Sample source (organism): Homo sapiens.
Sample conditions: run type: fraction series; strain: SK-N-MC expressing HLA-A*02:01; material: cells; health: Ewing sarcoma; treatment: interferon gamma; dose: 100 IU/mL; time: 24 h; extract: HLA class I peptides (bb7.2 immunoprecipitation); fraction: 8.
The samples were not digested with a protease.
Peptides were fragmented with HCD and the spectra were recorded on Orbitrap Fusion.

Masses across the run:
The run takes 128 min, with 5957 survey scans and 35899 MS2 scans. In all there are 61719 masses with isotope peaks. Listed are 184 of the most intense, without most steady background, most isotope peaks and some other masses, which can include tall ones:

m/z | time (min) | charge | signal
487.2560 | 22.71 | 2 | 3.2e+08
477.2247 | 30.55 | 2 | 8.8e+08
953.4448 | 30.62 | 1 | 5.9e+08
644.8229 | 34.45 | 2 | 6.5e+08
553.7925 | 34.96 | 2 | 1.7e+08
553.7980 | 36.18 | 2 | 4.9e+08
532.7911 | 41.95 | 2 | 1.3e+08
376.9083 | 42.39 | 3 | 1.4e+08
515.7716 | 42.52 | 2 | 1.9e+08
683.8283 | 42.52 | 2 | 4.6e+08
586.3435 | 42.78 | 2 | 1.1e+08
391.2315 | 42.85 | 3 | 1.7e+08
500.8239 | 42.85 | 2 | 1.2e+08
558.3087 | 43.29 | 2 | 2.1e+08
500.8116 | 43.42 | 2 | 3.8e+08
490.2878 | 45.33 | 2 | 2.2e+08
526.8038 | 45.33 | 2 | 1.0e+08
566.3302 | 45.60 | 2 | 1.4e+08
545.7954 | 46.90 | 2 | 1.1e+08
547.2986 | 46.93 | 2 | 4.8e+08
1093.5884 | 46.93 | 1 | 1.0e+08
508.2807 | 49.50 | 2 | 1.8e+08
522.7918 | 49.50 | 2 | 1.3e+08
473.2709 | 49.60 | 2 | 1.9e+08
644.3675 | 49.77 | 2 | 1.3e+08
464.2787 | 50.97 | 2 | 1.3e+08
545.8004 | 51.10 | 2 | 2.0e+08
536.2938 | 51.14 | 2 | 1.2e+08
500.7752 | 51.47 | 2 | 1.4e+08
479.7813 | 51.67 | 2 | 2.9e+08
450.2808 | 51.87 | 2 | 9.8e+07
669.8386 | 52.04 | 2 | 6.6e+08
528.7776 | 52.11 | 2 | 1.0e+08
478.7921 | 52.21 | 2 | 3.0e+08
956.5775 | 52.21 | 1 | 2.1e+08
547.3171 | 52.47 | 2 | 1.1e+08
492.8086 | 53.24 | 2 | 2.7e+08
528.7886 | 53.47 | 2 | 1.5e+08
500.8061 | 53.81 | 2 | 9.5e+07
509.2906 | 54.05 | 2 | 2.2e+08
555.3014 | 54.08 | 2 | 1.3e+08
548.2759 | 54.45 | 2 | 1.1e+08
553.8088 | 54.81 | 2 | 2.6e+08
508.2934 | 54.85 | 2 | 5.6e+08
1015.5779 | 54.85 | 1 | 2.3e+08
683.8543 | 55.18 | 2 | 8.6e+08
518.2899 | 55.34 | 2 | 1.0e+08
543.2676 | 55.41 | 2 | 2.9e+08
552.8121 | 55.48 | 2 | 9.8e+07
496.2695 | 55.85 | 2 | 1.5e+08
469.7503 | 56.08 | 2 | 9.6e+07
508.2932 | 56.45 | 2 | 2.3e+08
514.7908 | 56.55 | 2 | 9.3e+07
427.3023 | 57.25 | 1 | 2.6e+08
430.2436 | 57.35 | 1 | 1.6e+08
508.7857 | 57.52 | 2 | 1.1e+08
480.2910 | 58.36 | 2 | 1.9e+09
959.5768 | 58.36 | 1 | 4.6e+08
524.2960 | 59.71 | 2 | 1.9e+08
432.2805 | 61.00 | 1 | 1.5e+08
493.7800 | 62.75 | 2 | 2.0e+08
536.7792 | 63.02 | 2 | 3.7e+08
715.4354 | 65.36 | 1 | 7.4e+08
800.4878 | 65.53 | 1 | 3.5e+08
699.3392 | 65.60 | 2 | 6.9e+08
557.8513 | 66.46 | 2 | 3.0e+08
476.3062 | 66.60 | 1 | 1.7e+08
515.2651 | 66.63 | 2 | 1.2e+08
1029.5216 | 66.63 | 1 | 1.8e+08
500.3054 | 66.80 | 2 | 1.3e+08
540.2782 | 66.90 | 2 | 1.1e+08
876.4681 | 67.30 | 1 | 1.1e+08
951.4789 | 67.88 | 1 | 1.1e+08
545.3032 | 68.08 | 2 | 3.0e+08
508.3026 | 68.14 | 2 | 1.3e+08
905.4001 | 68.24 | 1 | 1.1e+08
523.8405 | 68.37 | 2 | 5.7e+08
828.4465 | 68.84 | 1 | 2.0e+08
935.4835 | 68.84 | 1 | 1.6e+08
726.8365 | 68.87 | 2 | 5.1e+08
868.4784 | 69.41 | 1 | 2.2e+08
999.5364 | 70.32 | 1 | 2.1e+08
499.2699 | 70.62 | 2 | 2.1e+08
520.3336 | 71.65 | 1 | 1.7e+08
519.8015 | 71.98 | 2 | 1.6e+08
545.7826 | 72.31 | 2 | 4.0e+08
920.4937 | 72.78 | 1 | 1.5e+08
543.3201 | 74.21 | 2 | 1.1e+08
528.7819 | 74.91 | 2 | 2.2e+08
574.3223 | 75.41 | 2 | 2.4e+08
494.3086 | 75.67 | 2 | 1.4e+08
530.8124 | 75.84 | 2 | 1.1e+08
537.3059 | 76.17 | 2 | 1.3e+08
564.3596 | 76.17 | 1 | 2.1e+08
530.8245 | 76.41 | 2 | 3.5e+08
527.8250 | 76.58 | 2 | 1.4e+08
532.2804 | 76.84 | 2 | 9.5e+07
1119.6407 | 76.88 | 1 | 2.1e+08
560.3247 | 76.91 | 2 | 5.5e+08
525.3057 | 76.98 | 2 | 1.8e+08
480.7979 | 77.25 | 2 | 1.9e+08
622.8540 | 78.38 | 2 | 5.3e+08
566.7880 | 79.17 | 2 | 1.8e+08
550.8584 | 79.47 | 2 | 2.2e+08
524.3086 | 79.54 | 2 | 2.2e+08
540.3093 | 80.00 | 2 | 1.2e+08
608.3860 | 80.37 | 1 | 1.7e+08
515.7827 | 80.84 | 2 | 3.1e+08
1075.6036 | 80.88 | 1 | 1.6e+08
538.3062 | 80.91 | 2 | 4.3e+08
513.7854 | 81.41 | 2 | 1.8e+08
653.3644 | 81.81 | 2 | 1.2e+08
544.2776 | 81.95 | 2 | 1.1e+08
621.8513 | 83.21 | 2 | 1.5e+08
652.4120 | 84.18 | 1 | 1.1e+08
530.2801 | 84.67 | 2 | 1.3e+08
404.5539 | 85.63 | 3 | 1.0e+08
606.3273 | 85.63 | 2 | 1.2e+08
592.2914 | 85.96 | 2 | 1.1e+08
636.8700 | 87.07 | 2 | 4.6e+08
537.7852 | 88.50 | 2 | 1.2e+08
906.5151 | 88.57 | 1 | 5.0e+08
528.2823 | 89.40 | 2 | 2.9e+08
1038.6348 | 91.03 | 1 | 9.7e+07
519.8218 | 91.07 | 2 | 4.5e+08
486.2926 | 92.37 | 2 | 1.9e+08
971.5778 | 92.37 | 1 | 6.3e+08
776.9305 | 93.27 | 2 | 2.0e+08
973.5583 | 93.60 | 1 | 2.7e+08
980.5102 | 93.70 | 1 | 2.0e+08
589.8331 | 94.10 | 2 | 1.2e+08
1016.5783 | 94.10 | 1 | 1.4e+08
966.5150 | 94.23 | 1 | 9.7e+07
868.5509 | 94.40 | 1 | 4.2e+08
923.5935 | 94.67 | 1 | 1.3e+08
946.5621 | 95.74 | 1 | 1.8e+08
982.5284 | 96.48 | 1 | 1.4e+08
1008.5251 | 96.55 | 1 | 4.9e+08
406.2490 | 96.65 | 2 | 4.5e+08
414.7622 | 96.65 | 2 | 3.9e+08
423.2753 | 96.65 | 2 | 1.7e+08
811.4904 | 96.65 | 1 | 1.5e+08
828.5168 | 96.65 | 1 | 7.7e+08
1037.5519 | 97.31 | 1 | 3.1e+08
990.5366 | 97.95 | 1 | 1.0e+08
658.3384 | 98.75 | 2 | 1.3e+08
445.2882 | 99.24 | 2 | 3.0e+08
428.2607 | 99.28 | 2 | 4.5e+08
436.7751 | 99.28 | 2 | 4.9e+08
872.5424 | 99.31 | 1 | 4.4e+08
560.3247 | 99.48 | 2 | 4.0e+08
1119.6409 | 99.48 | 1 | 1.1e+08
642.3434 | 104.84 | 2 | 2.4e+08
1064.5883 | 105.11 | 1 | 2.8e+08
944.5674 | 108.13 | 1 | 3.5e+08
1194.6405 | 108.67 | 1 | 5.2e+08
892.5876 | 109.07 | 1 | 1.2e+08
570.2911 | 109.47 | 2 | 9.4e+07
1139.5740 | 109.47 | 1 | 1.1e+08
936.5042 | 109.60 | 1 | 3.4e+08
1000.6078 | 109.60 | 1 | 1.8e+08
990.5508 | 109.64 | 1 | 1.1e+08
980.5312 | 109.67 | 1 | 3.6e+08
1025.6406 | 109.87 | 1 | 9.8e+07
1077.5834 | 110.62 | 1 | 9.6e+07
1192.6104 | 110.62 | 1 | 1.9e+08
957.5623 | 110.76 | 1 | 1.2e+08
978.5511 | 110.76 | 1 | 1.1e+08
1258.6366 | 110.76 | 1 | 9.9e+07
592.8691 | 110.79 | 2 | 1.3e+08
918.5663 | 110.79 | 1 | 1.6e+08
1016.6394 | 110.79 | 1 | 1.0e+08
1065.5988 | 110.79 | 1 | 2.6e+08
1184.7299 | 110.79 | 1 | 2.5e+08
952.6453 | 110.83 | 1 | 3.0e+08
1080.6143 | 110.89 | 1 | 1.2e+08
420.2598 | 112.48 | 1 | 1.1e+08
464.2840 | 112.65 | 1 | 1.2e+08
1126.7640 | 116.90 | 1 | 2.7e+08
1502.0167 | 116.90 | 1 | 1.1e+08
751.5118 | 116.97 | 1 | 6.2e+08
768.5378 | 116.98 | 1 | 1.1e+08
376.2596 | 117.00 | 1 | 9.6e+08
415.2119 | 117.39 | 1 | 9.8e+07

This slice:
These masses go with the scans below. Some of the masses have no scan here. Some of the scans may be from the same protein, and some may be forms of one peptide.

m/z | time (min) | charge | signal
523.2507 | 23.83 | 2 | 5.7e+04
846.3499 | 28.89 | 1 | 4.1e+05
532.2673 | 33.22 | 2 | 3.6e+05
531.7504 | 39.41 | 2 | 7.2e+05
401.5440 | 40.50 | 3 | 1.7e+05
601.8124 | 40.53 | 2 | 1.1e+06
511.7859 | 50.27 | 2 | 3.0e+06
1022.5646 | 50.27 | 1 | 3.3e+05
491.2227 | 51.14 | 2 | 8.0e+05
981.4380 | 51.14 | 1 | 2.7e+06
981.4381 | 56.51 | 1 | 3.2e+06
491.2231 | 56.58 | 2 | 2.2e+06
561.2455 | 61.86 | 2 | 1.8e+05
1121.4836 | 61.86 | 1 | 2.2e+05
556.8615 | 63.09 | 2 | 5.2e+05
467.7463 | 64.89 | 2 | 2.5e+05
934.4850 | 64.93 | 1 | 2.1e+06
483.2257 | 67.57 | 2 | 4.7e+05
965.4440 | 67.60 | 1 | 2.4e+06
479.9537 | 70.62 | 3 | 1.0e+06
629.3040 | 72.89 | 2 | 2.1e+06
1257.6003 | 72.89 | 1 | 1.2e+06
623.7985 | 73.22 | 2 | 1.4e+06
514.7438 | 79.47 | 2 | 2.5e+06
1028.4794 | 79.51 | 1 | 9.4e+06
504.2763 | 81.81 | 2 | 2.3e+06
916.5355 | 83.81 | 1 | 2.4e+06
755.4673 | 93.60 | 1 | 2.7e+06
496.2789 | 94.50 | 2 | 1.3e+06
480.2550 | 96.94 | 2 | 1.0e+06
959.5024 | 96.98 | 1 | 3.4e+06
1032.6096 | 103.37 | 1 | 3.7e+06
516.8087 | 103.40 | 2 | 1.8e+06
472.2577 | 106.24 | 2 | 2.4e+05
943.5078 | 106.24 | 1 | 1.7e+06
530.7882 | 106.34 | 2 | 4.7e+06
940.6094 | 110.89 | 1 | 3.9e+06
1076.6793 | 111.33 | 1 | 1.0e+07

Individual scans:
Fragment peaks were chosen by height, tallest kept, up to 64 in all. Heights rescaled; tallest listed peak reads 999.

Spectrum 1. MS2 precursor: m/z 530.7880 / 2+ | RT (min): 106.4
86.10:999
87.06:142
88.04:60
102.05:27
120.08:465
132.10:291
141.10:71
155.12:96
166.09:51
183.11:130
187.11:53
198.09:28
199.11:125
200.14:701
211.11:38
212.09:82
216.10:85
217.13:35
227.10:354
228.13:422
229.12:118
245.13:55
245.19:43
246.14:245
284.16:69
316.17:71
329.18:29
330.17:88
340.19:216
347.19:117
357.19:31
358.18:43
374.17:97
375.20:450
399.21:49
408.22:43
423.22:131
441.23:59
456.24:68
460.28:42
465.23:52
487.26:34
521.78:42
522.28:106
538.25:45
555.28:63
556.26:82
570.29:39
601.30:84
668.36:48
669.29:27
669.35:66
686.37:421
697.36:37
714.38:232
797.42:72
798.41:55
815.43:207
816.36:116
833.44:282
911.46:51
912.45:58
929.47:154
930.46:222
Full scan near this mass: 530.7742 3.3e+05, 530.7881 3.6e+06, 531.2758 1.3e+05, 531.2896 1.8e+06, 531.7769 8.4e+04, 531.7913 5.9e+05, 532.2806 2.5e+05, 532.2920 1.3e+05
Peak labels:
132.10,y1 +L
246.14,y2 +N
347.19,y3 +T
460.28,y4 +L
686.37,y6 +PE
833.44,y7 +F
228.13,b2 +NL
375.20,b3 +F
601.30,b5 +PE
714.38,b6 +L
815.43,b7 +T
929.47,b8 +N
229.12,y2-NH3
329.18,y3-H2O
330.17,y3-NH3
668.36,y6-H2O
669.35,y6-NH3
211.11,b2-NH3
357.19,b3-H2O
358.18,b3-NH3
697.36,b6-NH3
797.42,b7-H2O
798.41,b7-NH3
911.46,b8-H2O
912.45,b8-NH3
87.06,a1
200.14,a2
521.78,p-H2O++
522.28,p-NH3++
198.09,internal TN-H2O
199.11,internal PE-CO
216.10,internal TN
217.13,internal FP-CO
227.10,internal PE
245.13,internal FP
340.19,internal PEL
374.17,internal FPE
441.23,internal PELT
487.26,internal LFPE
555.28,internal PELTN
86.10,immonium L/I
102.05,immonium E
120.08,immonium F
Sequences that fit:
1. NLFPELTNL: 99%
Protein: KICSTOR complex protein kaptin (KPTN, Q9Y664)

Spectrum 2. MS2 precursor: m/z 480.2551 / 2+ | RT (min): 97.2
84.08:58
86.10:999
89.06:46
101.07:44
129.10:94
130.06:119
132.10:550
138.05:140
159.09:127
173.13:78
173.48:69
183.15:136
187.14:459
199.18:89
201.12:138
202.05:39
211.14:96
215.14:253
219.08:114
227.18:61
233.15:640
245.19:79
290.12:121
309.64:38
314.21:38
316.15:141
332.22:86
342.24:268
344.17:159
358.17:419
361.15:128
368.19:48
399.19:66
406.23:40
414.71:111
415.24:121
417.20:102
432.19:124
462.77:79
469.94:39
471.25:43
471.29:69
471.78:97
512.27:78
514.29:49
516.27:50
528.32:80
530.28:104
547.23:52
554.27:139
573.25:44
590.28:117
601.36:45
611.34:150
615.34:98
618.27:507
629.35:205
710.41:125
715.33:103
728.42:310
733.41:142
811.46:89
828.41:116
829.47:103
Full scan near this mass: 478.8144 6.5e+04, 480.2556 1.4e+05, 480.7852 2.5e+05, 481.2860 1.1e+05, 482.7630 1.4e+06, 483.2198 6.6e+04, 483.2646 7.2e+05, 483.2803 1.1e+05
Peak labels:
132.10,y1 +L
245.19,y2 +L
342.24,y3 +P
528.32,y4 +W
219.08,b2 +AM[+15.9949]
290.12,b3 +A
361.15,b4 +A
432.19,b5 +A
618.27,b6 +W
715.33,b7 +P
828.41,b8 +L
227.18,y2-H2O
368.19,b5-CH4SO
554.27,b6-CH4SO
590.28,a6
471.25,p-H2O++
86.10,immonium L/I
159.09,immonium W
Sequences that fit:
1. AM[+15.9949]AAAWPLL: 99%
Protein: Poliovirus receptor (PVR, P15151)
Looks chimeric with: TLSDIVVTL, 2+, precursor 480.78. Ions: b2 215.14, y2 233.15, y3 332.22, b4 417.20, b5 530.28, b6 629.35, b7 728.42, b8 829.47

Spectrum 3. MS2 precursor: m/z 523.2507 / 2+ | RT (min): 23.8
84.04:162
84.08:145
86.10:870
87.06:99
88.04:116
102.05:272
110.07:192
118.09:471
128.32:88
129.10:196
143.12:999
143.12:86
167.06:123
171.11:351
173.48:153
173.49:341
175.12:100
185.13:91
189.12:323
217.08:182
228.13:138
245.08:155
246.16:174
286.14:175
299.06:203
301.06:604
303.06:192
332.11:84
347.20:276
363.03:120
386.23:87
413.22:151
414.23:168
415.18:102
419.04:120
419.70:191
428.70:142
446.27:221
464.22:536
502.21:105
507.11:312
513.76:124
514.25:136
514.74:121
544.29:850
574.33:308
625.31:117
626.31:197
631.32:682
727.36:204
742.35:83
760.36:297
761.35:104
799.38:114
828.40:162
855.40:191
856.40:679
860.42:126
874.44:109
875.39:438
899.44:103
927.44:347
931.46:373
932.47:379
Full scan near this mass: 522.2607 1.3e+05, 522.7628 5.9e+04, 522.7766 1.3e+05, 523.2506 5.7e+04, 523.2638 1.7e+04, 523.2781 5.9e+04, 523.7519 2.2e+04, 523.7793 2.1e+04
Peak labels:
544.29,y5
631.32,y6 +S
760.36,y7 +E
875.39,y8 +D
171.11,b2 +GL
286.14,b3 +D
415.18,b4 +E
502.21,b5 +S
742.35,y7-H2O
143.12,a2
514.74,p-NH3++
332.11,internal DES
84.04,immonium E-H2O
86.10,immonium L/I
87.06,immonium N
88.04,immonium D
102.05,immonium E
Sequences that fit:
1. GLDESPSRNA: 90%
Protein: Partitioning defective 3 homolog (PARD3, Q8TEW0)

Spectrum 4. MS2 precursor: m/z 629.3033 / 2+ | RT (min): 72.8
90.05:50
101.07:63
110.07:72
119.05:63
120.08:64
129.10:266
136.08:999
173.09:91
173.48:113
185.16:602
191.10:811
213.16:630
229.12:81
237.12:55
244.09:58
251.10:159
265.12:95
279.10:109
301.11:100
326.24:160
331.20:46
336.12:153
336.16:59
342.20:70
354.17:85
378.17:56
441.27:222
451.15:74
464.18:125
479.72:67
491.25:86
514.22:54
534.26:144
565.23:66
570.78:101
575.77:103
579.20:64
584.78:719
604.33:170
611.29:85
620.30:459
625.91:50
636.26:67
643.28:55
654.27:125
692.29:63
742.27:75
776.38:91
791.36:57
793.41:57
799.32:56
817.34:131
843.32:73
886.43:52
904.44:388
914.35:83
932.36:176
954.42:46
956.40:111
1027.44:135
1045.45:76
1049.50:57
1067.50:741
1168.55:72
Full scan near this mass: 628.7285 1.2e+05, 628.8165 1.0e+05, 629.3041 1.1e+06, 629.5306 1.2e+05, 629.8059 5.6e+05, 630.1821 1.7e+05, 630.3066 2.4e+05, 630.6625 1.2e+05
Peak labels:
90.05,y1 +A
191.10,y2 +T
354.17,y3 +Y
654.27,y6 +GDQ
817.34,y7 +Y
932.36,y8 +D
1045.45,y9 +I
213.16,b2 +VL
326.24,b3 +I
441.27,b4 +D
604.33,b5 +Y
776.38,b7 +GD
904.44,b8 +Q
1067.50,b9 +Y
1168.55,b10 +T
173.09,y2-H2O
336.16,y3-H2O
636.26,y6-H2O
799.32,y7-H2O
914.35,y8-H2O
1027.44,y9-H2O
886.43,b8-H2O
1049.50,b9-H2O
185.16,a2
620.30,p-H2O++
229.12,internal ID
237.12,internal YT-CO
244.09,internal DQ
251.10,internal DY-CO
265.12,internal YT
279.10,internal DY
301.11,internal GDQ
336.12,internal DYG
342.20,internal LID
451.15,internal DYGD
464.18,internal YGDQ
101.07,immonium Q
136.08,immonium Y
Sequences that fit:
1. VLIDYGDQYTA: 99%
Protein: Nucleoside diphosphate kinase homolog 7 (NME7, Q9Y5B8)

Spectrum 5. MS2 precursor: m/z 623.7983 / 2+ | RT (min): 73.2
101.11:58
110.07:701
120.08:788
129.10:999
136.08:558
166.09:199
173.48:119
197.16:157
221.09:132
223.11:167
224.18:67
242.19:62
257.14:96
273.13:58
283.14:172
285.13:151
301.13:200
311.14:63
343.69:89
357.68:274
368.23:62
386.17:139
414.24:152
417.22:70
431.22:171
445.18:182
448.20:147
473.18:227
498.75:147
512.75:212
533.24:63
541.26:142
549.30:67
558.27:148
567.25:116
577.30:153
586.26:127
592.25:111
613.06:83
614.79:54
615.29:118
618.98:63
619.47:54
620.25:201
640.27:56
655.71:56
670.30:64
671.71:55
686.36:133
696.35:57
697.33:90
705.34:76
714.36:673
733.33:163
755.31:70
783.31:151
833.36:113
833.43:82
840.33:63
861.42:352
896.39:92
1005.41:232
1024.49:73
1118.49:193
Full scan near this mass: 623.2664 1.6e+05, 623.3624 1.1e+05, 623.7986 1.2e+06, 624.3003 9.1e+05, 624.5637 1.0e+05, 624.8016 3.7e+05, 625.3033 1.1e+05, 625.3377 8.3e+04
Peak labels:
166.09,y1 +F
223.11,y2 +G
386.17,y3 +Y
533.24,y4 +F
670.30,y5 +H
833.36,y6 +Y
1005.41,y8 +GD
1118.49,y9 +L
242.19,b2 +KL
414.24,b4 +GD
577.30,b5 +Y
714.36,b6 +H
357.68,b6++
861.42,b7 +F
431.22,b7++
1024.49,b8 +Y
512.75,b8++
541.26,b9++ +G
224.18,b2-H2O
696.35,b6-H2O
697.33,b6-NH3
101.11,a1
549.30,a5
686.36,a6
833.43,a7
614.79,p-H2O++
615.29,p-NH3++
221.09,internal YG
257.14,internal HF-CO
273.13,internal YH-CO
283.14,internal FY-CO
285.13,internal HF
301.13,internal YH
311.14,internal FY
448.20,internal YHF
473.18,internal GDYH
110.07,immonium H
120.08,immonium F
136.08,immonium Y
Sequences that fit:
1. KLGDYHFYGF: 99%
Protein: Protein sel-1 homolog 1 (SEL1L, Q9UBV2)

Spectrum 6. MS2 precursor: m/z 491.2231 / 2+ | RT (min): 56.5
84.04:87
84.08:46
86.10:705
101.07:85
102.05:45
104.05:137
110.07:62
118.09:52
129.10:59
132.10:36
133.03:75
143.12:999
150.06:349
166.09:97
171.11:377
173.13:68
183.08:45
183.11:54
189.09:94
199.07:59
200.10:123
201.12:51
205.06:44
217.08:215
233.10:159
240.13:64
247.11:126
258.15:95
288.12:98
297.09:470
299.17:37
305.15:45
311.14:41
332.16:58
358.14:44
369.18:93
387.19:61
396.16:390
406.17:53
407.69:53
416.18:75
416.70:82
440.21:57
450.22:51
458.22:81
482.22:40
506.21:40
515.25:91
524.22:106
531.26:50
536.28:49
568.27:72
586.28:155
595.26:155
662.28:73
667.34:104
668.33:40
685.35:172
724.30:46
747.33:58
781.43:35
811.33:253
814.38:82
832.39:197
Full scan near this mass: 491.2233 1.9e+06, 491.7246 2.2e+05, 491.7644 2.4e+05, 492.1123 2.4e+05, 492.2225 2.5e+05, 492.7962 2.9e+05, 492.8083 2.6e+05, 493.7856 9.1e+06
Peak labels:
150.06,y1 +M
297.09,y2 +M[+15.9949]
396.16,y3 +V
524.22,y4 +Q
595.26,y5 +A
724.30,y6 +E
811.33,y7 +S
171.11,b2 +GL
258.15,b3 +S
387.19,b4 +E
458.22,b5 +A
586.28,b6 +Q
685.35,b7 +V
832.39,b8 +M[+15.9949]
233.10,y2-CH4SO
332.16,y3-CH4SO
506.21,y4-H2O
531.26,y5-CH4SO
747.33,y7-CH4SO
240.13,b3-H2O
369.18,b4-H2O
440.21,b5-H2O
568.27,b6-H2O
667.34,b7-H2O
668.33,b7-NH3
814.38,b8-H2O
143.12,a2
482.22,p-H2O++
173.13,internal LS-CO
183.11,internal LS-H2O
189.09,internal SE-CO
199.07,internal SE-H2O
200.10,internal AQ
201.12,internal LS
217.08,internal SE
247.11,internal VM[+15.9949]
288.12,internal SEA
299.17,internal AQV
416.18,internal SEAQ
84.04,immonium E-H2O
86.10,immonium L/I
101.07,immonium Q
102.05,immonium E
104.05,immonium M
Sequences that fit:
1. GLSEAQVM[+15.9949]M: 99%
Protein: Kinesin light chain 1 (KLC1, Q07866)

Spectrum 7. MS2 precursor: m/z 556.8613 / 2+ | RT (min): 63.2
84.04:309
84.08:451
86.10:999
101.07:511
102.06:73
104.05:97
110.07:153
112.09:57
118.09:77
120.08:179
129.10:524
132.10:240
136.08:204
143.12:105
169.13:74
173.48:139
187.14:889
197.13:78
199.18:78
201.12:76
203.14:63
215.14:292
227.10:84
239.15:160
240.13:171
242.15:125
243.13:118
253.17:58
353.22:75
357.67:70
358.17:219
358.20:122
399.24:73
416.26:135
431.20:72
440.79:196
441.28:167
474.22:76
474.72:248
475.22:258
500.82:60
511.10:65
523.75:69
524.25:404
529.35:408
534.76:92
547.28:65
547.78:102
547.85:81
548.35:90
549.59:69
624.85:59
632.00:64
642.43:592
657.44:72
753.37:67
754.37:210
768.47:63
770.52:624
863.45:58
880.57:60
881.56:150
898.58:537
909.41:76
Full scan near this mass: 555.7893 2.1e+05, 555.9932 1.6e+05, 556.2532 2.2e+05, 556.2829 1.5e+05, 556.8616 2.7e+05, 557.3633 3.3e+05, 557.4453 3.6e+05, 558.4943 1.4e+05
Peak labels:
132.10,y1 +L
416.26,y3 +RQ
529.35,y4 +L
642.43,y5 +L
770.52,y6 +K
898.58,y7 +Q
215.14,b2 +TL
242.15,y2-H2O
243.13,y2-NH3
399.24,y3-NH3
881.56,y7-NH3
441.28,y7-NH3++
197.13,b2-H2O
187.14,a2
547.85,p-H2O++
548.35,p-NH3++
84.04,immonium Q-NH3
84.08,immonium K-NH3
86.10,immonium L/I
101.07,immonium Q
112.09,immonium R-NH3
Sequences that fit:
1. TLQKLLRQL: 99%
Protein: Protein regulator of cytokinesis 1 (PRC1, O43663)

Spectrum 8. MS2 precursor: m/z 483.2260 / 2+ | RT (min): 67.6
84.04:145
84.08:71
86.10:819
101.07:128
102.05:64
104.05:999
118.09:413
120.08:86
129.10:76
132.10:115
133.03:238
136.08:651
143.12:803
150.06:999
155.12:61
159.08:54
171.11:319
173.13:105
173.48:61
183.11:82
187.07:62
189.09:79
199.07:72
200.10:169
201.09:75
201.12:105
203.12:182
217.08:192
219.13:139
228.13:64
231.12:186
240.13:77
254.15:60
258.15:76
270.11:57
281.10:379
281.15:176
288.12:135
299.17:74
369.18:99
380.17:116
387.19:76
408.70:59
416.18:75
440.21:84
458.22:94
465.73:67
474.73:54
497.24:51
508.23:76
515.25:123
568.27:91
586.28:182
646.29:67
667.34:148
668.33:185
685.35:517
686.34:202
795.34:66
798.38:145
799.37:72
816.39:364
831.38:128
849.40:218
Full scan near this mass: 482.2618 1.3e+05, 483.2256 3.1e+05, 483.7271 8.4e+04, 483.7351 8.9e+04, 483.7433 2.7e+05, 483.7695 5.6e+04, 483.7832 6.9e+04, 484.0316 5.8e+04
Relative to scan 6, the neutral mass is about 15.99 Da lighter. The peaks in common include that scan's b2, b3, b4, b5, b6, b7 and y1. Shifted by that mass: that scan's b8 to 816.39, y2 to 281.10, y3 to 380.17, y4 to 508.23, y7 to 795.34.
Peak labels:
150.06,y1 +M
281.10,y2 +M
380.17,y3 +V
508.23,y4 +Q
795.34,y7 +SEA
171.11,b2 +GL
258.15,b3 +S
387.19,b4 +E
458.22,b5 +A
586.28,b6 +Q
685.35,b7 +V
816.39,b8 +M
240.13,b3-H2O
369.18,b4-H2O
440.21,b5-H2O
568.27,b6-H2O
667.34,b7-H2O
668.33,b7-NH3
798.38,b8-H2O
799.37,b8-NH3
143.12,a2
173.13,internal LS-CO
183.11,internal LS-H2O
189.09,internal SE-CO
199.07,internal SE-H2O
200.10,internal AQ
201.09,internal EA
201.12,internal LS
203.12,internal VM-CO
217.08,internal SE
228.13,internal QV
231.12,internal VM
270.11,internal SEA-H2O
288.12,internal SEA
299.17,internal AQV
416.18,internal SEAQ
84.04,immonium E-H2O
86.10,immonium L/I
101.07,immonium Q
102.05,immonium E
104.05,immonium M
Sequences that fit:
1. GLSEAQVMM: 99%
Protein: Kinesin light chain 1 (KLC1, Q07866)

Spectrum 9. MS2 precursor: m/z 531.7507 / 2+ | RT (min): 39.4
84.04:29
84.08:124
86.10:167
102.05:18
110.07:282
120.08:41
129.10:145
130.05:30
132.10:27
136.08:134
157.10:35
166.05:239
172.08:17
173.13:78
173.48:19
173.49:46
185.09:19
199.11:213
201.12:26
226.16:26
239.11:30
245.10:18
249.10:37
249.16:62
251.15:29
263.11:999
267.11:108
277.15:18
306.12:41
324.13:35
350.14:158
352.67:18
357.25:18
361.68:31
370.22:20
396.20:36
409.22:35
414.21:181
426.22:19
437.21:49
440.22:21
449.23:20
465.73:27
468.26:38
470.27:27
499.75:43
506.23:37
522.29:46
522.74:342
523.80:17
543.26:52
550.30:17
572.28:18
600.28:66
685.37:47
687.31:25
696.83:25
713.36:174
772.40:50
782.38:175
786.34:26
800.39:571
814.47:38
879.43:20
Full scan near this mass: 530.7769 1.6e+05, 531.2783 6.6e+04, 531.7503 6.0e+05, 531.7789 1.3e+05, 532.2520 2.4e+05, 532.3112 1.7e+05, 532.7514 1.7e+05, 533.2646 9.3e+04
Peak labels:
166.05,y1 +M[+15.9949]
263.11,y2 +P
350.14,y3 +S
786.34,y7
277.15,b2 +YL
414.21,b3 +H
543.26,b4 +E
600.28,b5 +G
713.36,b6 +L
800.39,b7 +S
449.23,b8++ +P
199.11,y2-CH4SO
245.10,y2-H2O
396.20,b3-H2O
782.38,b7-H2O
879.43,b8-H2O
440.22,b8-H2O++
249.16,a2
572.28,a5
685.37,a6
772.40,a7
499.75,p-CH4SO++
522.74,p-H2O++
157.10,internal SP-CO
173.13,internal LS-CO
185.09,internal SP
201.12,internal LS
239.11,internal HE-CO
249.10,internal HE-H2O
251.15,internal LH
267.11,internal HE
306.12,internal HEG-H2O
324.13,internal HEG
437.21,internal LHEG
84.04,immonium E-H2O
86.10,immonium L/I
102.05,immonium E
110.07,immonium H
136.08,immonium Y
Sequences that fit:
1. YLHEGLSPM[+15.9949]: 99%
Protein: U5 small nuclear ribonucleoprotein 200 kDa helicase (SNRNP200, O75643)

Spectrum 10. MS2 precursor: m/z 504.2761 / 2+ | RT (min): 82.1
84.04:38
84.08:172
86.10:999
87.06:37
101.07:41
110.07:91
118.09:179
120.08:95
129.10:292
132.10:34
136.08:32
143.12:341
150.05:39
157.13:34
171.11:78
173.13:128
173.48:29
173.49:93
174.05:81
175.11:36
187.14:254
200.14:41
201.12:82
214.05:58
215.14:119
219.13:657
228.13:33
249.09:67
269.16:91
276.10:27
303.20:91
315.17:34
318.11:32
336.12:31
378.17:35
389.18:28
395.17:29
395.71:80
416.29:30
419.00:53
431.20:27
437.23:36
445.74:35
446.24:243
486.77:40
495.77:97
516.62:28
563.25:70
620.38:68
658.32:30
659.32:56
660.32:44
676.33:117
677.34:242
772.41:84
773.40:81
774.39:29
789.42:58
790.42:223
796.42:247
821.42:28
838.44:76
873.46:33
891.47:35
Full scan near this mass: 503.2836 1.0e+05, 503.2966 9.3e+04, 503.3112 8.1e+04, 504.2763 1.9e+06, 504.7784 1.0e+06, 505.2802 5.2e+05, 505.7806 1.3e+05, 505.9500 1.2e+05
Peak labels:
118.09,y1 +V
219.13,y2 +T
249.09,b2 +TM[+15.9949]
336.12,b3 +S
563.25,b5 +LN
676.33,b6 +I
789.42,b7 +I
201.12,y2-H2O
318.11,b3-H2O
431.20,b4-H2O
658.32,b6-H2O
315.17,internal SLN
86.10,immonium L/I
87.06,immonium N
Sequences that fit:
1. TM[+15.9949]SLNIITV: 99%
Protein: Putative segment polarity protein dishevelled homolog DVL1P1 (DVL1P1, P54792) (or a close relative)

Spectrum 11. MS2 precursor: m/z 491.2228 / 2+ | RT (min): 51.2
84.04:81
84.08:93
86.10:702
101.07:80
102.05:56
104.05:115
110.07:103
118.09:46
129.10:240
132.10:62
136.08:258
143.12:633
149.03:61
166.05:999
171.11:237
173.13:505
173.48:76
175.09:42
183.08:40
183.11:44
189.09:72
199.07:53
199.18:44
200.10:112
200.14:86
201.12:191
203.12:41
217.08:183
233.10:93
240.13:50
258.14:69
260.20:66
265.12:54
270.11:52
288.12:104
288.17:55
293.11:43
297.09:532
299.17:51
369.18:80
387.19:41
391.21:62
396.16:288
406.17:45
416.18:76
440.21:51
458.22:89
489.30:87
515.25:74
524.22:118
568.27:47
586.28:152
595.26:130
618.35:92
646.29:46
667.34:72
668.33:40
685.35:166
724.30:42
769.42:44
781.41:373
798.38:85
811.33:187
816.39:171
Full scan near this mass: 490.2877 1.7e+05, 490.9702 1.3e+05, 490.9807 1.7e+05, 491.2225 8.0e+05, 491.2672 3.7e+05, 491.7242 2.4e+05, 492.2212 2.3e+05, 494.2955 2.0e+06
The same precursor as scan 6, but 5 min earlier. A modification may sit on another residue here, which would move the fragments between the two sites. Shared peaks include that scan's b6, b7, y2, y3, y4, y5, y6 and y7.
Peak labels:
166.05,y1 +M[+15.9949]
297.09,y2 +M
396.16,y3 +V
524.22,y4 +Q
595.26,y5 +A
724.30,y6 +E
811.33,y7 +S
171.11,b2 +GL
258.14,b3 +S
387.19,b4 +E
458.22,b5 +A
586.28,b6 +Q
685.35,b7 +V
816.39,b8 +M
233.10,y2-CH4SO
240.13,b3-H2O
369.18,b4-H2O
440.21,b5-H2O
568.27,b6-H2O
667.34,b7-H2O
668.33,b7-NH3
798.38,b8-H2O
143.12,a2
173.13,internal LS-CO
183.11,internal LS-H2O
189.09,internal SE-CO
199.07,internal SE-H2O
200.10,internal AQ
201.12,internal LS
217.08,internal SE
270.11,internal SEA-H2O
288.12,internal SEA
299.17,internal AQV
416.18,internal SEAQ
84.04,immonium E-H2O
86.10,immonium L/I
101.07,immonium Q
102.05,immonium E
104.05,immonium M
Sequences that fit:
1. GLSEAQVMM[+15.9949]: 99%
Protein: Kinesin light chain 1 (KLC1, Q07866)

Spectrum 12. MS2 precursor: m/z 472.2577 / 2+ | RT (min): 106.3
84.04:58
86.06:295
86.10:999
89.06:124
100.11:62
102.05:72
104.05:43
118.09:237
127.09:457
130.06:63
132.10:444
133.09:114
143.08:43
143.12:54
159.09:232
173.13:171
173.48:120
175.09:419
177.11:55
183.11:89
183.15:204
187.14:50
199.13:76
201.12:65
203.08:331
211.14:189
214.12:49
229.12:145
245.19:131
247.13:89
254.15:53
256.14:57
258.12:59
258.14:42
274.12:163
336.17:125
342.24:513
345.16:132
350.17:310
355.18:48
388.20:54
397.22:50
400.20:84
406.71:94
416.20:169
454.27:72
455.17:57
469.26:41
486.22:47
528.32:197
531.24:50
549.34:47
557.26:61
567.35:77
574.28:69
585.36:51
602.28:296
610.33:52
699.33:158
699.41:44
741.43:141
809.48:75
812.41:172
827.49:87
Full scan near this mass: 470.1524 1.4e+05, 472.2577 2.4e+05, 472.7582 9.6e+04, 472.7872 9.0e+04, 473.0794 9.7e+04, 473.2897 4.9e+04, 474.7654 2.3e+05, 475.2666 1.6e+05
Against scan 2, this peptide measures about 15.99 Da lighter. The peaks in common include scan 2's y1, y2, y3 and y4. Shifted by that mass: that scan's b2 to 203.08, b3 to 274.12, b4 to 345.16, b5 to 416.20, b6 to 602.28.
Peak labels:
132.10,y1 +L
245.19,y2 +L
342.24,y3 +P
528.32,y4 +W
741.43,y7 +AAA
203.08,b2 +AM
274.12,b3 +A
345.16,b4 +A
416.20,b5 +A
602.28,b6 +W
699.33,b7 +P
812.41,b8 +L
175.09,a2
388.20,a5
574.28,a6
143.08,internal AA
183.15,internal PL-CO
211.14,internal PL
214.12,internal AAA
258.12,internal AW
355.18,internal AWP
397.22,internal WPL
400.20,internal AAAW
86.10,immonium L/I
104.05,immonium M
159.09,immonium W
Sequences that fit:
1. AMAAAWPLL: 99%
Protein: Poliovirus receptor (PVR, P15151)

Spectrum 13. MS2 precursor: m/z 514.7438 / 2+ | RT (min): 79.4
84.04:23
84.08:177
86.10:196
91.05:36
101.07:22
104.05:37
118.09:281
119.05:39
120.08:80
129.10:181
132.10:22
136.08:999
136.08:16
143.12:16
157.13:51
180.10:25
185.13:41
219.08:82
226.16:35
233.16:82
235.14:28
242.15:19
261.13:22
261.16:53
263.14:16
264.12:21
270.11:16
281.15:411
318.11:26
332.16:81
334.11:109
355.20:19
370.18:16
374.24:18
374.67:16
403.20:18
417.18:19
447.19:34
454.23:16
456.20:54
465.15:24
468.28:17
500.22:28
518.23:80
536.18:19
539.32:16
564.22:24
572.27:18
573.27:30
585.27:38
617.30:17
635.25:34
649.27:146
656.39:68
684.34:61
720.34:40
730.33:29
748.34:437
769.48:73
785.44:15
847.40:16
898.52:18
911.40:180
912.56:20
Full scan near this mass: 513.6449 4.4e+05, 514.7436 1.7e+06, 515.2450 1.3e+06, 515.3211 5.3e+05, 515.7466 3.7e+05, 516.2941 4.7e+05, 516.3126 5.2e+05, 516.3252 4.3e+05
Peak labels:
118.09,y1 +V
281.15,y2 +Y
185.13,b2 +AL
332.16,b3 +M[+15.9949]
403.20,b4 +A
518.23,b5 +D
649.27,b6 +M
748.34,b7 +V
911.40,b8 +Y
263.14,y2-H2O
454.23,b5-CH4SO
500.22,b5-H2O
585.27,b6-CH4SO
684.34,b7-CH4SO
730.33,b7-H2O
847.40,b8-CH4SO
157.13,a2
720.34,a7
219.08,internal M[+15.9949]A
261.13,internal LM[+15.9949]
318.11,internal ADM
334.11,internal M[+15.9949]AD
417.18,internal ADMV
447.19,internal LM[+15.9949]AD
465.15,internal M[+15.9949]ADM
86.10,immonium L/I
104.05,immonium M
136.08,immonium Y
Sequences that fit:
1. ALM[+15.9949]ADMVYV: 99%
Protein: U5 small nuclear ribonucleoprotein 200 kDa helicase (SNRNP200, O75643)

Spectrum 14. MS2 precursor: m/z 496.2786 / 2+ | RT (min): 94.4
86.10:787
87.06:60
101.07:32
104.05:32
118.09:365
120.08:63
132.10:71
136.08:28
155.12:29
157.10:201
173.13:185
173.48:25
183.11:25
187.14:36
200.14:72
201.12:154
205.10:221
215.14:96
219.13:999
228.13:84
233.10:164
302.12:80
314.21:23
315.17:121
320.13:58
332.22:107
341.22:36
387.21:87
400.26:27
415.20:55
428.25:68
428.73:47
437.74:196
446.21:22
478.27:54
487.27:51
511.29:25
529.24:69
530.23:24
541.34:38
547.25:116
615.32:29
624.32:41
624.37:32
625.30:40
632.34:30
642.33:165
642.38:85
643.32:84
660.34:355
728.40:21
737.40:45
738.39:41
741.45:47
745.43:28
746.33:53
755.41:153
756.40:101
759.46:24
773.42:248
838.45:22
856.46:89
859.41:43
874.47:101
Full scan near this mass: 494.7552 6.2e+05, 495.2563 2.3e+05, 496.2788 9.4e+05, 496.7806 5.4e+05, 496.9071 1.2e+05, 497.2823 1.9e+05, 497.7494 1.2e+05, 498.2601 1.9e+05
Relative to scan 10, the neutral mass is about 16.00 Da lighter. Recurring here: scan 10's y1 and y2. Shifted by that mass: that scan's b2 to 233.10, b3 to 320.13, b5 to 547.25, b6 to 660.34, b7 to 773.42.
Peak labels:
118.09,y1 +V
219.13,y2 +T
332.22,y3 +I
759.46,y7
233.10,b2 +TM
320.13,b3 +S
547.25,b5 +LN
660.34,b6 +I
773.42,b7 +I
874.47,b8 +T
201.12,y2-H2O
314.21,y3-H2O
541.34,y5-H2O
741.45,y7-H2O
302.12,b3-H2O
415.20,b4-H2O
529.24,b5-H2O
530.23,b5-NH3
642.33,b6-H2O
643.32,b6-NH3
755.41,b7-H2O
756.40,b7-NH3
856.46,b8-H2O
205.10,a2
632.34,a6
745.43,a7
487.27,p-H2O++
187.14,internal IT-CO
200.14,internal LN-CO
215.14,internal IT
228.13,internal LN
315.17,internal SLN
341.22,internal LNI
428.25,internal SLNI
446.21,internal MSLN
86.10,immonium L/I
87.06,immonium N
104.05,immonium M
Sequences that fit:
1. TMSLNIITV: 99%
Protein: Putative segment polarity protein dishevelled homolog DVL1P1 (DVL1P1, P54792) (or a close relative)

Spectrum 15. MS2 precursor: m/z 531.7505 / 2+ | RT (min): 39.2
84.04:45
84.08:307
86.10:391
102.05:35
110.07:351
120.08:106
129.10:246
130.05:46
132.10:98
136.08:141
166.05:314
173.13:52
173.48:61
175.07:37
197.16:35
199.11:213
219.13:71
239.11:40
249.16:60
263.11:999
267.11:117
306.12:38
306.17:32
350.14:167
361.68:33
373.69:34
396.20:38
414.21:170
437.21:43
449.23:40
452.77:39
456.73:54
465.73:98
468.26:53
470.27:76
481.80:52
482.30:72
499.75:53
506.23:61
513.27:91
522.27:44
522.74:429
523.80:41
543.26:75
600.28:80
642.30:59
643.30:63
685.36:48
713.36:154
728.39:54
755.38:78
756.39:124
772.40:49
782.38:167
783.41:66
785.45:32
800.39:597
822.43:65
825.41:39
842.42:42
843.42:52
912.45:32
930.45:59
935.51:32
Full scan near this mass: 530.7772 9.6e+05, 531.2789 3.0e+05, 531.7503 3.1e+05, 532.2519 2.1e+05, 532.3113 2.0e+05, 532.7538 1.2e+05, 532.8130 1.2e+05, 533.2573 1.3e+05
Same precursor as scan 9 and at about the same time. The peaks in common include that scan's b4, b5, b6, b7, b8++, y1, y2 and y3.
Peak labels:
166.05,y1 +M[+15.9949]
263.11,y2 +P
350.14,y3 +S
414.21,b3 +YLH
543.26,b4 +E
600.28,b5 +G
713.36,b6 +L
800.39,b7 +S
449.23,b8++ +P
199.11,y2-CH4SO
396.20,b3-H2O
782.38,b7-H2O
249.16,a2
685.36,a6
772.40,a7
499.75,p-CH4SO++
522.74,p-H2O++
239.11,internal HE-CO
267.11,internal HE
437.21,internal LHEG
84.04,immonium E-H2O
86.10,immonium L/I
102.05,immonium E
110.07,immonium H
136.08,immonium Y
Sequences that fit:
1. YLHEGLSPM[+15.9949]: 99%
Protein: U5 small nuclear ribonucleoprotein 200 kDa helicase (SNRNP200, O75643)

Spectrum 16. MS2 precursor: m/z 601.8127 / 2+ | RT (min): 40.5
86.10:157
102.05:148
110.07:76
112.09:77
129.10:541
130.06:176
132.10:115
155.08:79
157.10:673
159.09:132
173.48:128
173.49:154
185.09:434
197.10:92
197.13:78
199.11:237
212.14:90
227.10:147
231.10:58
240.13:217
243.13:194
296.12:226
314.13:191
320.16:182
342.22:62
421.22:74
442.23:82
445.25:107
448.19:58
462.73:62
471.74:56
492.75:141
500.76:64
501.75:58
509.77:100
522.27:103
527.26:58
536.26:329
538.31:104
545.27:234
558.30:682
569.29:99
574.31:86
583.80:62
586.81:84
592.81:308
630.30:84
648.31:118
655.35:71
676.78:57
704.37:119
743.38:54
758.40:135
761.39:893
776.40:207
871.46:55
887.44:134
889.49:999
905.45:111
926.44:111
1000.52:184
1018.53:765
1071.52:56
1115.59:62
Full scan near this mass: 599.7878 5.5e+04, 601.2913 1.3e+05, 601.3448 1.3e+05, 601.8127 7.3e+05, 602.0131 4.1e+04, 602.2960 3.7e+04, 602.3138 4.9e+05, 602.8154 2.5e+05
Peak labels:
132.10,y1 +L
704.37,y5
761.39,y6 +G
889.49,y7 +K
445.25,y7++
1018.53,y8 +E
509.77,y8++
1115.59,y9 +P
558.30,y9++
185.09,b2 +SP
314.13,b3 +E
442.23,b4 +K
655.35,b6 +GR
421.22,b7++ +W
471.74,b8++ +T
1071.52,b9 +E
536.26,b9++
243.13,y2-H2O
743.38,y6-H2O
1000.52,y8-H2O
500.76,y8-H2O++
296.12,b3-H2O
527.26,b9-H2O++
157.10,a2
592.81,p-H2O++
199.11,internal PE-CO
227.10,internal PE
231.10,internal TE
342.22,internal KGR
86.10,immonium L/I
102.05,immonium E
112.09,immonium R-NH3
159.09,immonium W
Sequences that fit:
1. SPEKGRWTEL: 99%
Protein: U5 small nuclear ribonucleoprotein 200 kDa helicase (SNRNP200, O75643)

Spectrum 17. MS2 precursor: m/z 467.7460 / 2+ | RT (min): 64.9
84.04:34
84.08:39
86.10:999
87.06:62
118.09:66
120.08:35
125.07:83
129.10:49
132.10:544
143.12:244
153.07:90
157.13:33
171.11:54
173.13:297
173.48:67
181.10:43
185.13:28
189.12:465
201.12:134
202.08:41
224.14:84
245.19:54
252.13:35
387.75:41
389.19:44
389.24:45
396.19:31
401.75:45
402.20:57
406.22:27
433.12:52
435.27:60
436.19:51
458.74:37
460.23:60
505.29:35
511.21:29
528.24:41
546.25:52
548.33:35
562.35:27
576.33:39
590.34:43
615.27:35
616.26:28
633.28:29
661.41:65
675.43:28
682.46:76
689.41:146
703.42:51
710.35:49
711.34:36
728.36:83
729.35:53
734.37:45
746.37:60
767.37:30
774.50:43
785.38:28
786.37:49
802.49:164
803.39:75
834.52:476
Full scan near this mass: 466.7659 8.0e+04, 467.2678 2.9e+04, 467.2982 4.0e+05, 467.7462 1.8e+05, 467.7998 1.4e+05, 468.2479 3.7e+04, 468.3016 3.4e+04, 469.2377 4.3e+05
Peak labels:
132.10,y1 +L
189.12,y2 +G
389.24,y4 +SL
734.37,y8
201.12,b2 +SL
402.20,b4 +NS
546.25,b6 +GS
633.28,b7 +S
746.37,b8 +L
803.39,b9 +G
171.11,y2-H2O
528.24,b6-H2O
615.27,b7-H2O
616.26,b7-NH3
728.36,b8-H2O
729.35,b8-NH3
785.38,b9-H2O
786.37,b9-NH3
173.13,a2
458.74,p-H2O++
202.08,internal NS
86.10,immonium L/I
87.06,immonium N
Sequences that fit:
1. SLNSGSSLGL: 99%
Protein: Ubiquitin-associated protein 2-like (UBAP2L, Q14157)

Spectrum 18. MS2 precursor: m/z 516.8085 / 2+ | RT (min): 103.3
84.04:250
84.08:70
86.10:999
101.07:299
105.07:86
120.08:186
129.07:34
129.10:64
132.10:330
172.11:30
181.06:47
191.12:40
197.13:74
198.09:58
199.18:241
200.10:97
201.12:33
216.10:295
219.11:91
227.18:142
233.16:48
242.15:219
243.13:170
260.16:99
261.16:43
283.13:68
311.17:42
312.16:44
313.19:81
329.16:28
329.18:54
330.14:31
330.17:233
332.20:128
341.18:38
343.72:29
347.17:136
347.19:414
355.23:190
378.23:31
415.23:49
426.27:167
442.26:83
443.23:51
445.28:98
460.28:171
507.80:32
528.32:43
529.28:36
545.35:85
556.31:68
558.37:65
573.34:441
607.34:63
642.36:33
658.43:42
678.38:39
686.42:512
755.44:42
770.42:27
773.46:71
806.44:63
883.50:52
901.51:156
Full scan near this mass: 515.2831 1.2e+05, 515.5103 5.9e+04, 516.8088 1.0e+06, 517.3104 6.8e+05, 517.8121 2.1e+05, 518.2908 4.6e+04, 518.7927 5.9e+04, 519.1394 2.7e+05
Peak labels:
132.10,y1 +L
260.16,y2 +Q
347.19,y3 +S
460.28,y4 +I
607.34,y5 +F
678.38,y6 +A
806.44,y7 +Q
227.18,b2 +LL
355.23,b3 +Q
426.27,b4 +A
573.34,b5 +F
686.42,b6 +I
773.46,b7 +S
901.51,b8 +Q
242.15,y2-H2O
243.13,y2-NH3
329.18,y3-H2O
330.17,y3-NH3
556.31,b5-NH3
755.44,b7-H2O
883.50,b8-H2O
199.18,a2
545.35,a5
658.43,a6
507.80,p-H2O++
172.11,internal QA-CO
191.12,internal AF-CO
198.09,internal SQ-H2O
200.10,internal QA
201.12,internal IS
216.10,internal SQ
219.11,internal AF
233.16,internal FI-CO
261.16,internal FI
313.19,internal LQA
332.20,internal AFI
347.17,internal QAF
84.04,immonium Q-NH3
86.10,immonium L/I
101.07,immonium Q
120.08,immonium F
Sequences that fit:
1. LLQAFISQL: 99%
Protein: U5 small nuclear ribonucleoprotein 200 kDa helicase (SNRNP200, O75643)

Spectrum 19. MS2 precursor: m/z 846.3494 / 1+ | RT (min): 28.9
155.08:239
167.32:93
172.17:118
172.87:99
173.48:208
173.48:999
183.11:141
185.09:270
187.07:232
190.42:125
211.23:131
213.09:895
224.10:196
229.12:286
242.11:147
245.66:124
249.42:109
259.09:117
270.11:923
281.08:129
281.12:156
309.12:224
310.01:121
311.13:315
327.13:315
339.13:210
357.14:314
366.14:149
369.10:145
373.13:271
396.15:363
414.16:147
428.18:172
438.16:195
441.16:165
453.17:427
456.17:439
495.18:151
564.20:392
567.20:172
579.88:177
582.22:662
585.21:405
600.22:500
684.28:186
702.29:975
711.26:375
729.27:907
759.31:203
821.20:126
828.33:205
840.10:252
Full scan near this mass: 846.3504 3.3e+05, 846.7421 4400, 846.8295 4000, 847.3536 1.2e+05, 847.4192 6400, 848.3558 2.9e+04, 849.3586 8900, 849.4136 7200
Peak labels:
702.29,y7
759.31,y8 +G
242.11,b3 +SGP
357.14,b4 +D
414.16,b5 +G
600.22,b7 +GE
729.27,b8 +E
229.12,y2-H2O
684.28,y7-H2O
339.13,b4-H2O
396.15,b5-H2O
453.17,b6-H2O
582.22,b7-H2O
711.26,b8-H2O
828.33,p-H2O
270.11,internal GPD
327.13,internal GPDG
373.13,internal GGEE
456.17,internal PDGGE
585.21,internal PDGGEE
Sequences that fit:
1. SGPDGGEEV: 98%
Protein: Kinesin light chain 1 (KLC1, Q07866)

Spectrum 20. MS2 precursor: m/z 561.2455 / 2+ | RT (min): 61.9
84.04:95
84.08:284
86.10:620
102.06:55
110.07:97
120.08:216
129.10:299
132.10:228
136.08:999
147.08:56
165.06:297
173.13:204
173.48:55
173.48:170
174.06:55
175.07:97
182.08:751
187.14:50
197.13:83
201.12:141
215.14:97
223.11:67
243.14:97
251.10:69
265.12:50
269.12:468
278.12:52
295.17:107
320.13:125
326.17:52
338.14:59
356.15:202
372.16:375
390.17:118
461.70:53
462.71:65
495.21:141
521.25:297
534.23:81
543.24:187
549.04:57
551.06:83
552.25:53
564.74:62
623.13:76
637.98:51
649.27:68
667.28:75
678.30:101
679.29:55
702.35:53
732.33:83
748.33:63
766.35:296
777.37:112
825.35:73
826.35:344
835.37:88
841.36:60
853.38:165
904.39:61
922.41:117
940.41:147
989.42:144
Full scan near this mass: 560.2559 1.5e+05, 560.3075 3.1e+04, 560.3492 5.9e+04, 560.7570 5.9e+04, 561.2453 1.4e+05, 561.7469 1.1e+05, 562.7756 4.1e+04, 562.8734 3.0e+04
Peak labels:
182.08,y1 +Y
269.12,y2 +S
356.15,y3 +S
732.33,y7
243.14,b2 +EL
390.17,b3 +M[+15.9949]
667.28,b6 +YGG
766.35,b7 +V
853.38,b8 +S
940.41,b9 +S
251.10,y2-H2O
338.14,y3-H2O
326.17,b3-CH4SO
372.16,b3-H2O
649.27,b6-H2O
702.35,b7-CH4SO
748.33,b7-H2O
835.37,b8-H2O
922.41,b9-H2O
102.06,a1
215.14,a2
552.25,p-H2O++
147.08,internal SS-CO
175.07,internal SS
278.12,internal YGG
84.04,immonium E-H2O
86.10,immonium L/I
136.08,immonium Y
Sequences that fit:
1. ELM[+15.9949]YGGVSSY: 99%
Protein: Partitioning defective 3 homolog (PARD3, Q8TEW0)

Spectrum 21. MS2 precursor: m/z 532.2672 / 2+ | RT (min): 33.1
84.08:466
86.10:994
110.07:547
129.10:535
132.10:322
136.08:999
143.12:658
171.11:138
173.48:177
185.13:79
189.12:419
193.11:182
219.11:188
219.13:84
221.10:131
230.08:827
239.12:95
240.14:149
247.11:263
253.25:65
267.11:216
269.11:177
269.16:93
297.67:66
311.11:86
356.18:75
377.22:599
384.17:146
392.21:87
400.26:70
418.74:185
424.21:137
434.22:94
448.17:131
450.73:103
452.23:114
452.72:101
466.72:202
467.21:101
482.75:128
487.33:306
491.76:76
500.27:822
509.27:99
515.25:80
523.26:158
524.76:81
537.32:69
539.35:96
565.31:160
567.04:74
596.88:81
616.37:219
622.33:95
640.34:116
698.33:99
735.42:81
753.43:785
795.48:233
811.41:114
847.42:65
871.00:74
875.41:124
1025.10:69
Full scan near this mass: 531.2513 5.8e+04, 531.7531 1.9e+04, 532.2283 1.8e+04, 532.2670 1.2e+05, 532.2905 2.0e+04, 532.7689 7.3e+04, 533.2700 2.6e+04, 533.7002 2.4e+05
Peak labels:
132.10,y1 +I
189.12,y2 +G
487.33,y5 +KGL
616.37,y6 +E
753.43,y7 +H
377.22,y7++
450.73,y8++ +M[+15.9949]
311.11,b2 +YM[+15.9949]
448.17,b3 +H
875.41,b7
466.72,b8++ +G
171.11,y2-H2O
735.42,y7-H2O
418.74,y8-CH4SO++
247.11,b2-CH4SO
384.17,b3-CH4SO
698.33,b6-CH4SO
811.41,b7-CH4SO
847.42,a7
500.27,p-CH4SO++
523.26,p-H2O++
239.12,internal HE-CO
267.11,internal HE
452.23,internal HEKG
84.08,immonium K-NH3
86.10,immonium L/I
110.07,immonium H
136.08,immonium Y
Sequences that fit:
1. YM[+15.9949]HEKGLGI: 99%
Protein: Protein sel-1 homolog 1 (SEL1L, Q9UBV2)

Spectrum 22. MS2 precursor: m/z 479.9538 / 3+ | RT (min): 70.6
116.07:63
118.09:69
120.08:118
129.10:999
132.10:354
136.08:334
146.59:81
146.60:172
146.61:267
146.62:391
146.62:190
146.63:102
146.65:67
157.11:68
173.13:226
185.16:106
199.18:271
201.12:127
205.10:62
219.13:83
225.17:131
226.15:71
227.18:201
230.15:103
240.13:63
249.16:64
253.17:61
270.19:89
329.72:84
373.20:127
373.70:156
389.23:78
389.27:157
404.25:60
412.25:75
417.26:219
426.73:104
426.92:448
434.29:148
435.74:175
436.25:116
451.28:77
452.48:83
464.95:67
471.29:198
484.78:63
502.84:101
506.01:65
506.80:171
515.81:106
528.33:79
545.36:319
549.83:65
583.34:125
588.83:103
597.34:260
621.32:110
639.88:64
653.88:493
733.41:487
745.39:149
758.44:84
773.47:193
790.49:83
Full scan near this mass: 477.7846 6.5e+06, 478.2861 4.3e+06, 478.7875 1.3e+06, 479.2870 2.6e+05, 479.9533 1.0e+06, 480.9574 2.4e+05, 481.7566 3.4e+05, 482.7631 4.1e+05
Peak labels:
132.10,y1 +L
270.19,b2 +RL
417.26,b3 +F
545.36,b4 +K
329.72,b5++ +I
773.47,b6 +D
451.28,b7++ +K
515.81,b8++ +E
597.34,b9++ +Y
653.88,b10++ +L
227.18,y2-H2O
253.17,b2-NH3
528.33,b4-NH3
506.80,b8-H2O++
588.83,b9-NH3++
389.27,a3
120.08,immonium F
136.08,immonium Y
Sequences that fit:
1. RLFKIDKEYLL: 99%
Protein: Diamine acetyltransferase 1 (SAT1, P21673)

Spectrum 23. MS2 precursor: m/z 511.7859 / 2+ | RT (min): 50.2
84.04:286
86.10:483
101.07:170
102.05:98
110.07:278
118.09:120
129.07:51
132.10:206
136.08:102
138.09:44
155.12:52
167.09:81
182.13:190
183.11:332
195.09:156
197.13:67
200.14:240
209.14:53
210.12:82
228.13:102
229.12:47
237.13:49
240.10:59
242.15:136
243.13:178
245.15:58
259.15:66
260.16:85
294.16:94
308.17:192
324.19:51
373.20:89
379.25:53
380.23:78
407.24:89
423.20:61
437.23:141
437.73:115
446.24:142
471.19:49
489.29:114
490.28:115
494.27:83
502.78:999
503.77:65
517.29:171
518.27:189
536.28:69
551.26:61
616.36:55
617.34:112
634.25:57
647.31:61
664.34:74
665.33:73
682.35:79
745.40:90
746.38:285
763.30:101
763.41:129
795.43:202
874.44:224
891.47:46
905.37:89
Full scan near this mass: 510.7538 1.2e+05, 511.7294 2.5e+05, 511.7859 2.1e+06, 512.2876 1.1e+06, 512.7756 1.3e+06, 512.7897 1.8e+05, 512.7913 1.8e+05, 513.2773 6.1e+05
Peak labels:
132.10,y1 +L
260.16,y2 +Q
682.35,y6
795.43,y7 +L
228.13,b2 +QV
763.41,b7
891.47,b8 +Q
446.24,b8++
242.15,y2-H2O
243.13,y2-NH3
664.34,y6-H2O
665.33,y6-NH3
210.12,b2-H2O
324.19,b3-NH3
380.23,b4-H2O
517.29,b5-H2O
518.27,b5-NH3
259.15,b5-H2O++
616.36,b6-H2O
617.34,b6-NH3
745.40,b7-H2O
746.38,b7-NH3
373.20,b7-H2O++
874.44,b8-NH3
437.23,b8-H2O++
437.73,b8-NH3++
101.07,a1
200.14,a2
502.78,p-H2O++
167.09,internal GH-CO
195.09,internal GH
209.14,internal HV-CO
229.12,internal VE
237.13,internal HV
294.16,internal GHV
308.17,internal LGH
407.24,internal VLGH
423.20,internal GHVE
84.04,immonium E-H2O
86.10,immonium L/I
102.05,immonium E
110.07,immonium H
Sequences that fit:
1. QVLGHVEQL: 99%
Protein: Pleckstrin homology-like domain family B member 1 (PHLDB1, Q86UU1)

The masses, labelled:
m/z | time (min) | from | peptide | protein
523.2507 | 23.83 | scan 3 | GLDESPSRNA | PARD3
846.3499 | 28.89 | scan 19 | SGPDGGEEV | KLC1
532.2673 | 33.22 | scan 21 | YM[+15.9949]HEKGLGI | SEL1L
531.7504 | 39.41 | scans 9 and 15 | YLHEGLSPM[+15.9949] | SNRNP200
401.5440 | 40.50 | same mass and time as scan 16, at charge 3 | SPEKGRWTEL | SNRNP200
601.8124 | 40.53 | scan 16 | SPEKGRWTEL | SNRNP200
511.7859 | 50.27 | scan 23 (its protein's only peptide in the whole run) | QVLGHVEQL | PHLDB1 (rests on one peptide)
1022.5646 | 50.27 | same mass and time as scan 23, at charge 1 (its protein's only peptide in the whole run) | QVLGHVEQL | PHLDB1 (rests on one peptide)
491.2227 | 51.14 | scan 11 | GLSEAQVMM[+15.9949] | KLC1
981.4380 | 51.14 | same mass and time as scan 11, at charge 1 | GLSEAQVMM[+15.9949] | KLC1
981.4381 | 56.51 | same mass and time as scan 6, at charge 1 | GLSEAQVM[+15.9949]M | KLC1
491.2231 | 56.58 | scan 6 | GLSEAQVM[+15.9949]M | KLC1
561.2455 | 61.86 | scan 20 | ELM[+15.9949]YGGVSSY | PARD3
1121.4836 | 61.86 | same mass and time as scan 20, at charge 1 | ELM[+15.9949]YGGVSSY | PARD3
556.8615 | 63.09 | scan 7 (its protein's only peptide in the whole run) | TLQKLLRQL | PRC1 (rests on one peptide)
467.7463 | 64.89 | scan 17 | SLNSGSSLGL | UBAP2L
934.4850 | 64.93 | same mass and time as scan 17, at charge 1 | SLNSGSSLGL | UBAP2L
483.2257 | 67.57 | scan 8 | GLSEAQVMM | KLC1
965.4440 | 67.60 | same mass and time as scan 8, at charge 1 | GLSEAQVMM | KLC1
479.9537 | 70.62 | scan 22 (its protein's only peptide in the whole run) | RLFKIDKEYLL | SAT1 (rests on one peptide)
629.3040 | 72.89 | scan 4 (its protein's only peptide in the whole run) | VLIDYGDQYTA | NME7 (rests on one peptide)
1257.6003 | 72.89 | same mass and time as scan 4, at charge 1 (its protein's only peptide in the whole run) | VLIDYGDQYTA | NME7 (rests on one peptide)
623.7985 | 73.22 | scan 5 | KLGDYHFYGF | SEL1L
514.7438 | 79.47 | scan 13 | ALM[+15.9949]ADMVYV | SNRNP200
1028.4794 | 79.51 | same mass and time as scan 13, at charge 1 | ALM[+15.9949]ADMVYV | SNRNP200
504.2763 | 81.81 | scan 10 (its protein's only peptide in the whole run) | TM[+15.9949]SLNIITV | DVL1P1 (or a close relative) (rests on one peptide)
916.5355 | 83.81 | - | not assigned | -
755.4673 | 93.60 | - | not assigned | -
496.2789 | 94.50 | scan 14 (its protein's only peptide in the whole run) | TMSLNIITV | DVL1P1 (or a close relative) (rests on one peptide)
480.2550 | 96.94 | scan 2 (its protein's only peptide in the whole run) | AM[+15.9949]AAAWPLL | PVR (rests on one peptide)
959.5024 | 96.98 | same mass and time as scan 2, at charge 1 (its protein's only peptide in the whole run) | AM[+15.9949]AAAWPLL | PVR (rests on one peptide)
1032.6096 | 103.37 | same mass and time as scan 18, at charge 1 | LLQAFISQL | SNRNP200
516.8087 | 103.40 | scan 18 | LLQAFISQL | SNRNP200
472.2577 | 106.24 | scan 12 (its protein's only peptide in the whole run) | AMAAAWPLL | PVR (rests on one peptide)
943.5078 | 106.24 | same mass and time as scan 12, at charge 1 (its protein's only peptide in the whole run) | AMAAAWPLL | PVR (rests on one peptide)
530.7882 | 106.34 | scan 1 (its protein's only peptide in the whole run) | NLFPELTNL | KPTN (rests on one peptide)
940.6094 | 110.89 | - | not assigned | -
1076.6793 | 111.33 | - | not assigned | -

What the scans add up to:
- Scans 3 and 20: 2 peptides of Partitioning defective 3 homolog (PARD3, Q8TEW0). These scans cover residues 724-733 and 1095-1104 of its 1356 residues.
- Scans 5 and 21: 2 peptides of Protein sel-1 homolog 1 (SEL1L, Q9UBV2). These scans cover residues 632-641 and 672-680 of its 794 residues.
- Scans 6, 8, 11 and 19: 2 peptides of Kinesin light chain 1 (KLC1, Q07866). These scans cover residues 82-90 and 534-542 of its 573 residues.
- Scans 9, 13, 15, 16 and 18: 4 peptides of U5 small nuclear ribonucleoprotein 200 kDa helicase (SNRNP200, O75643). These scans cover residues 835-844, 1062-1070, 1076-1084 and 1619-1627 of its 2136 residues.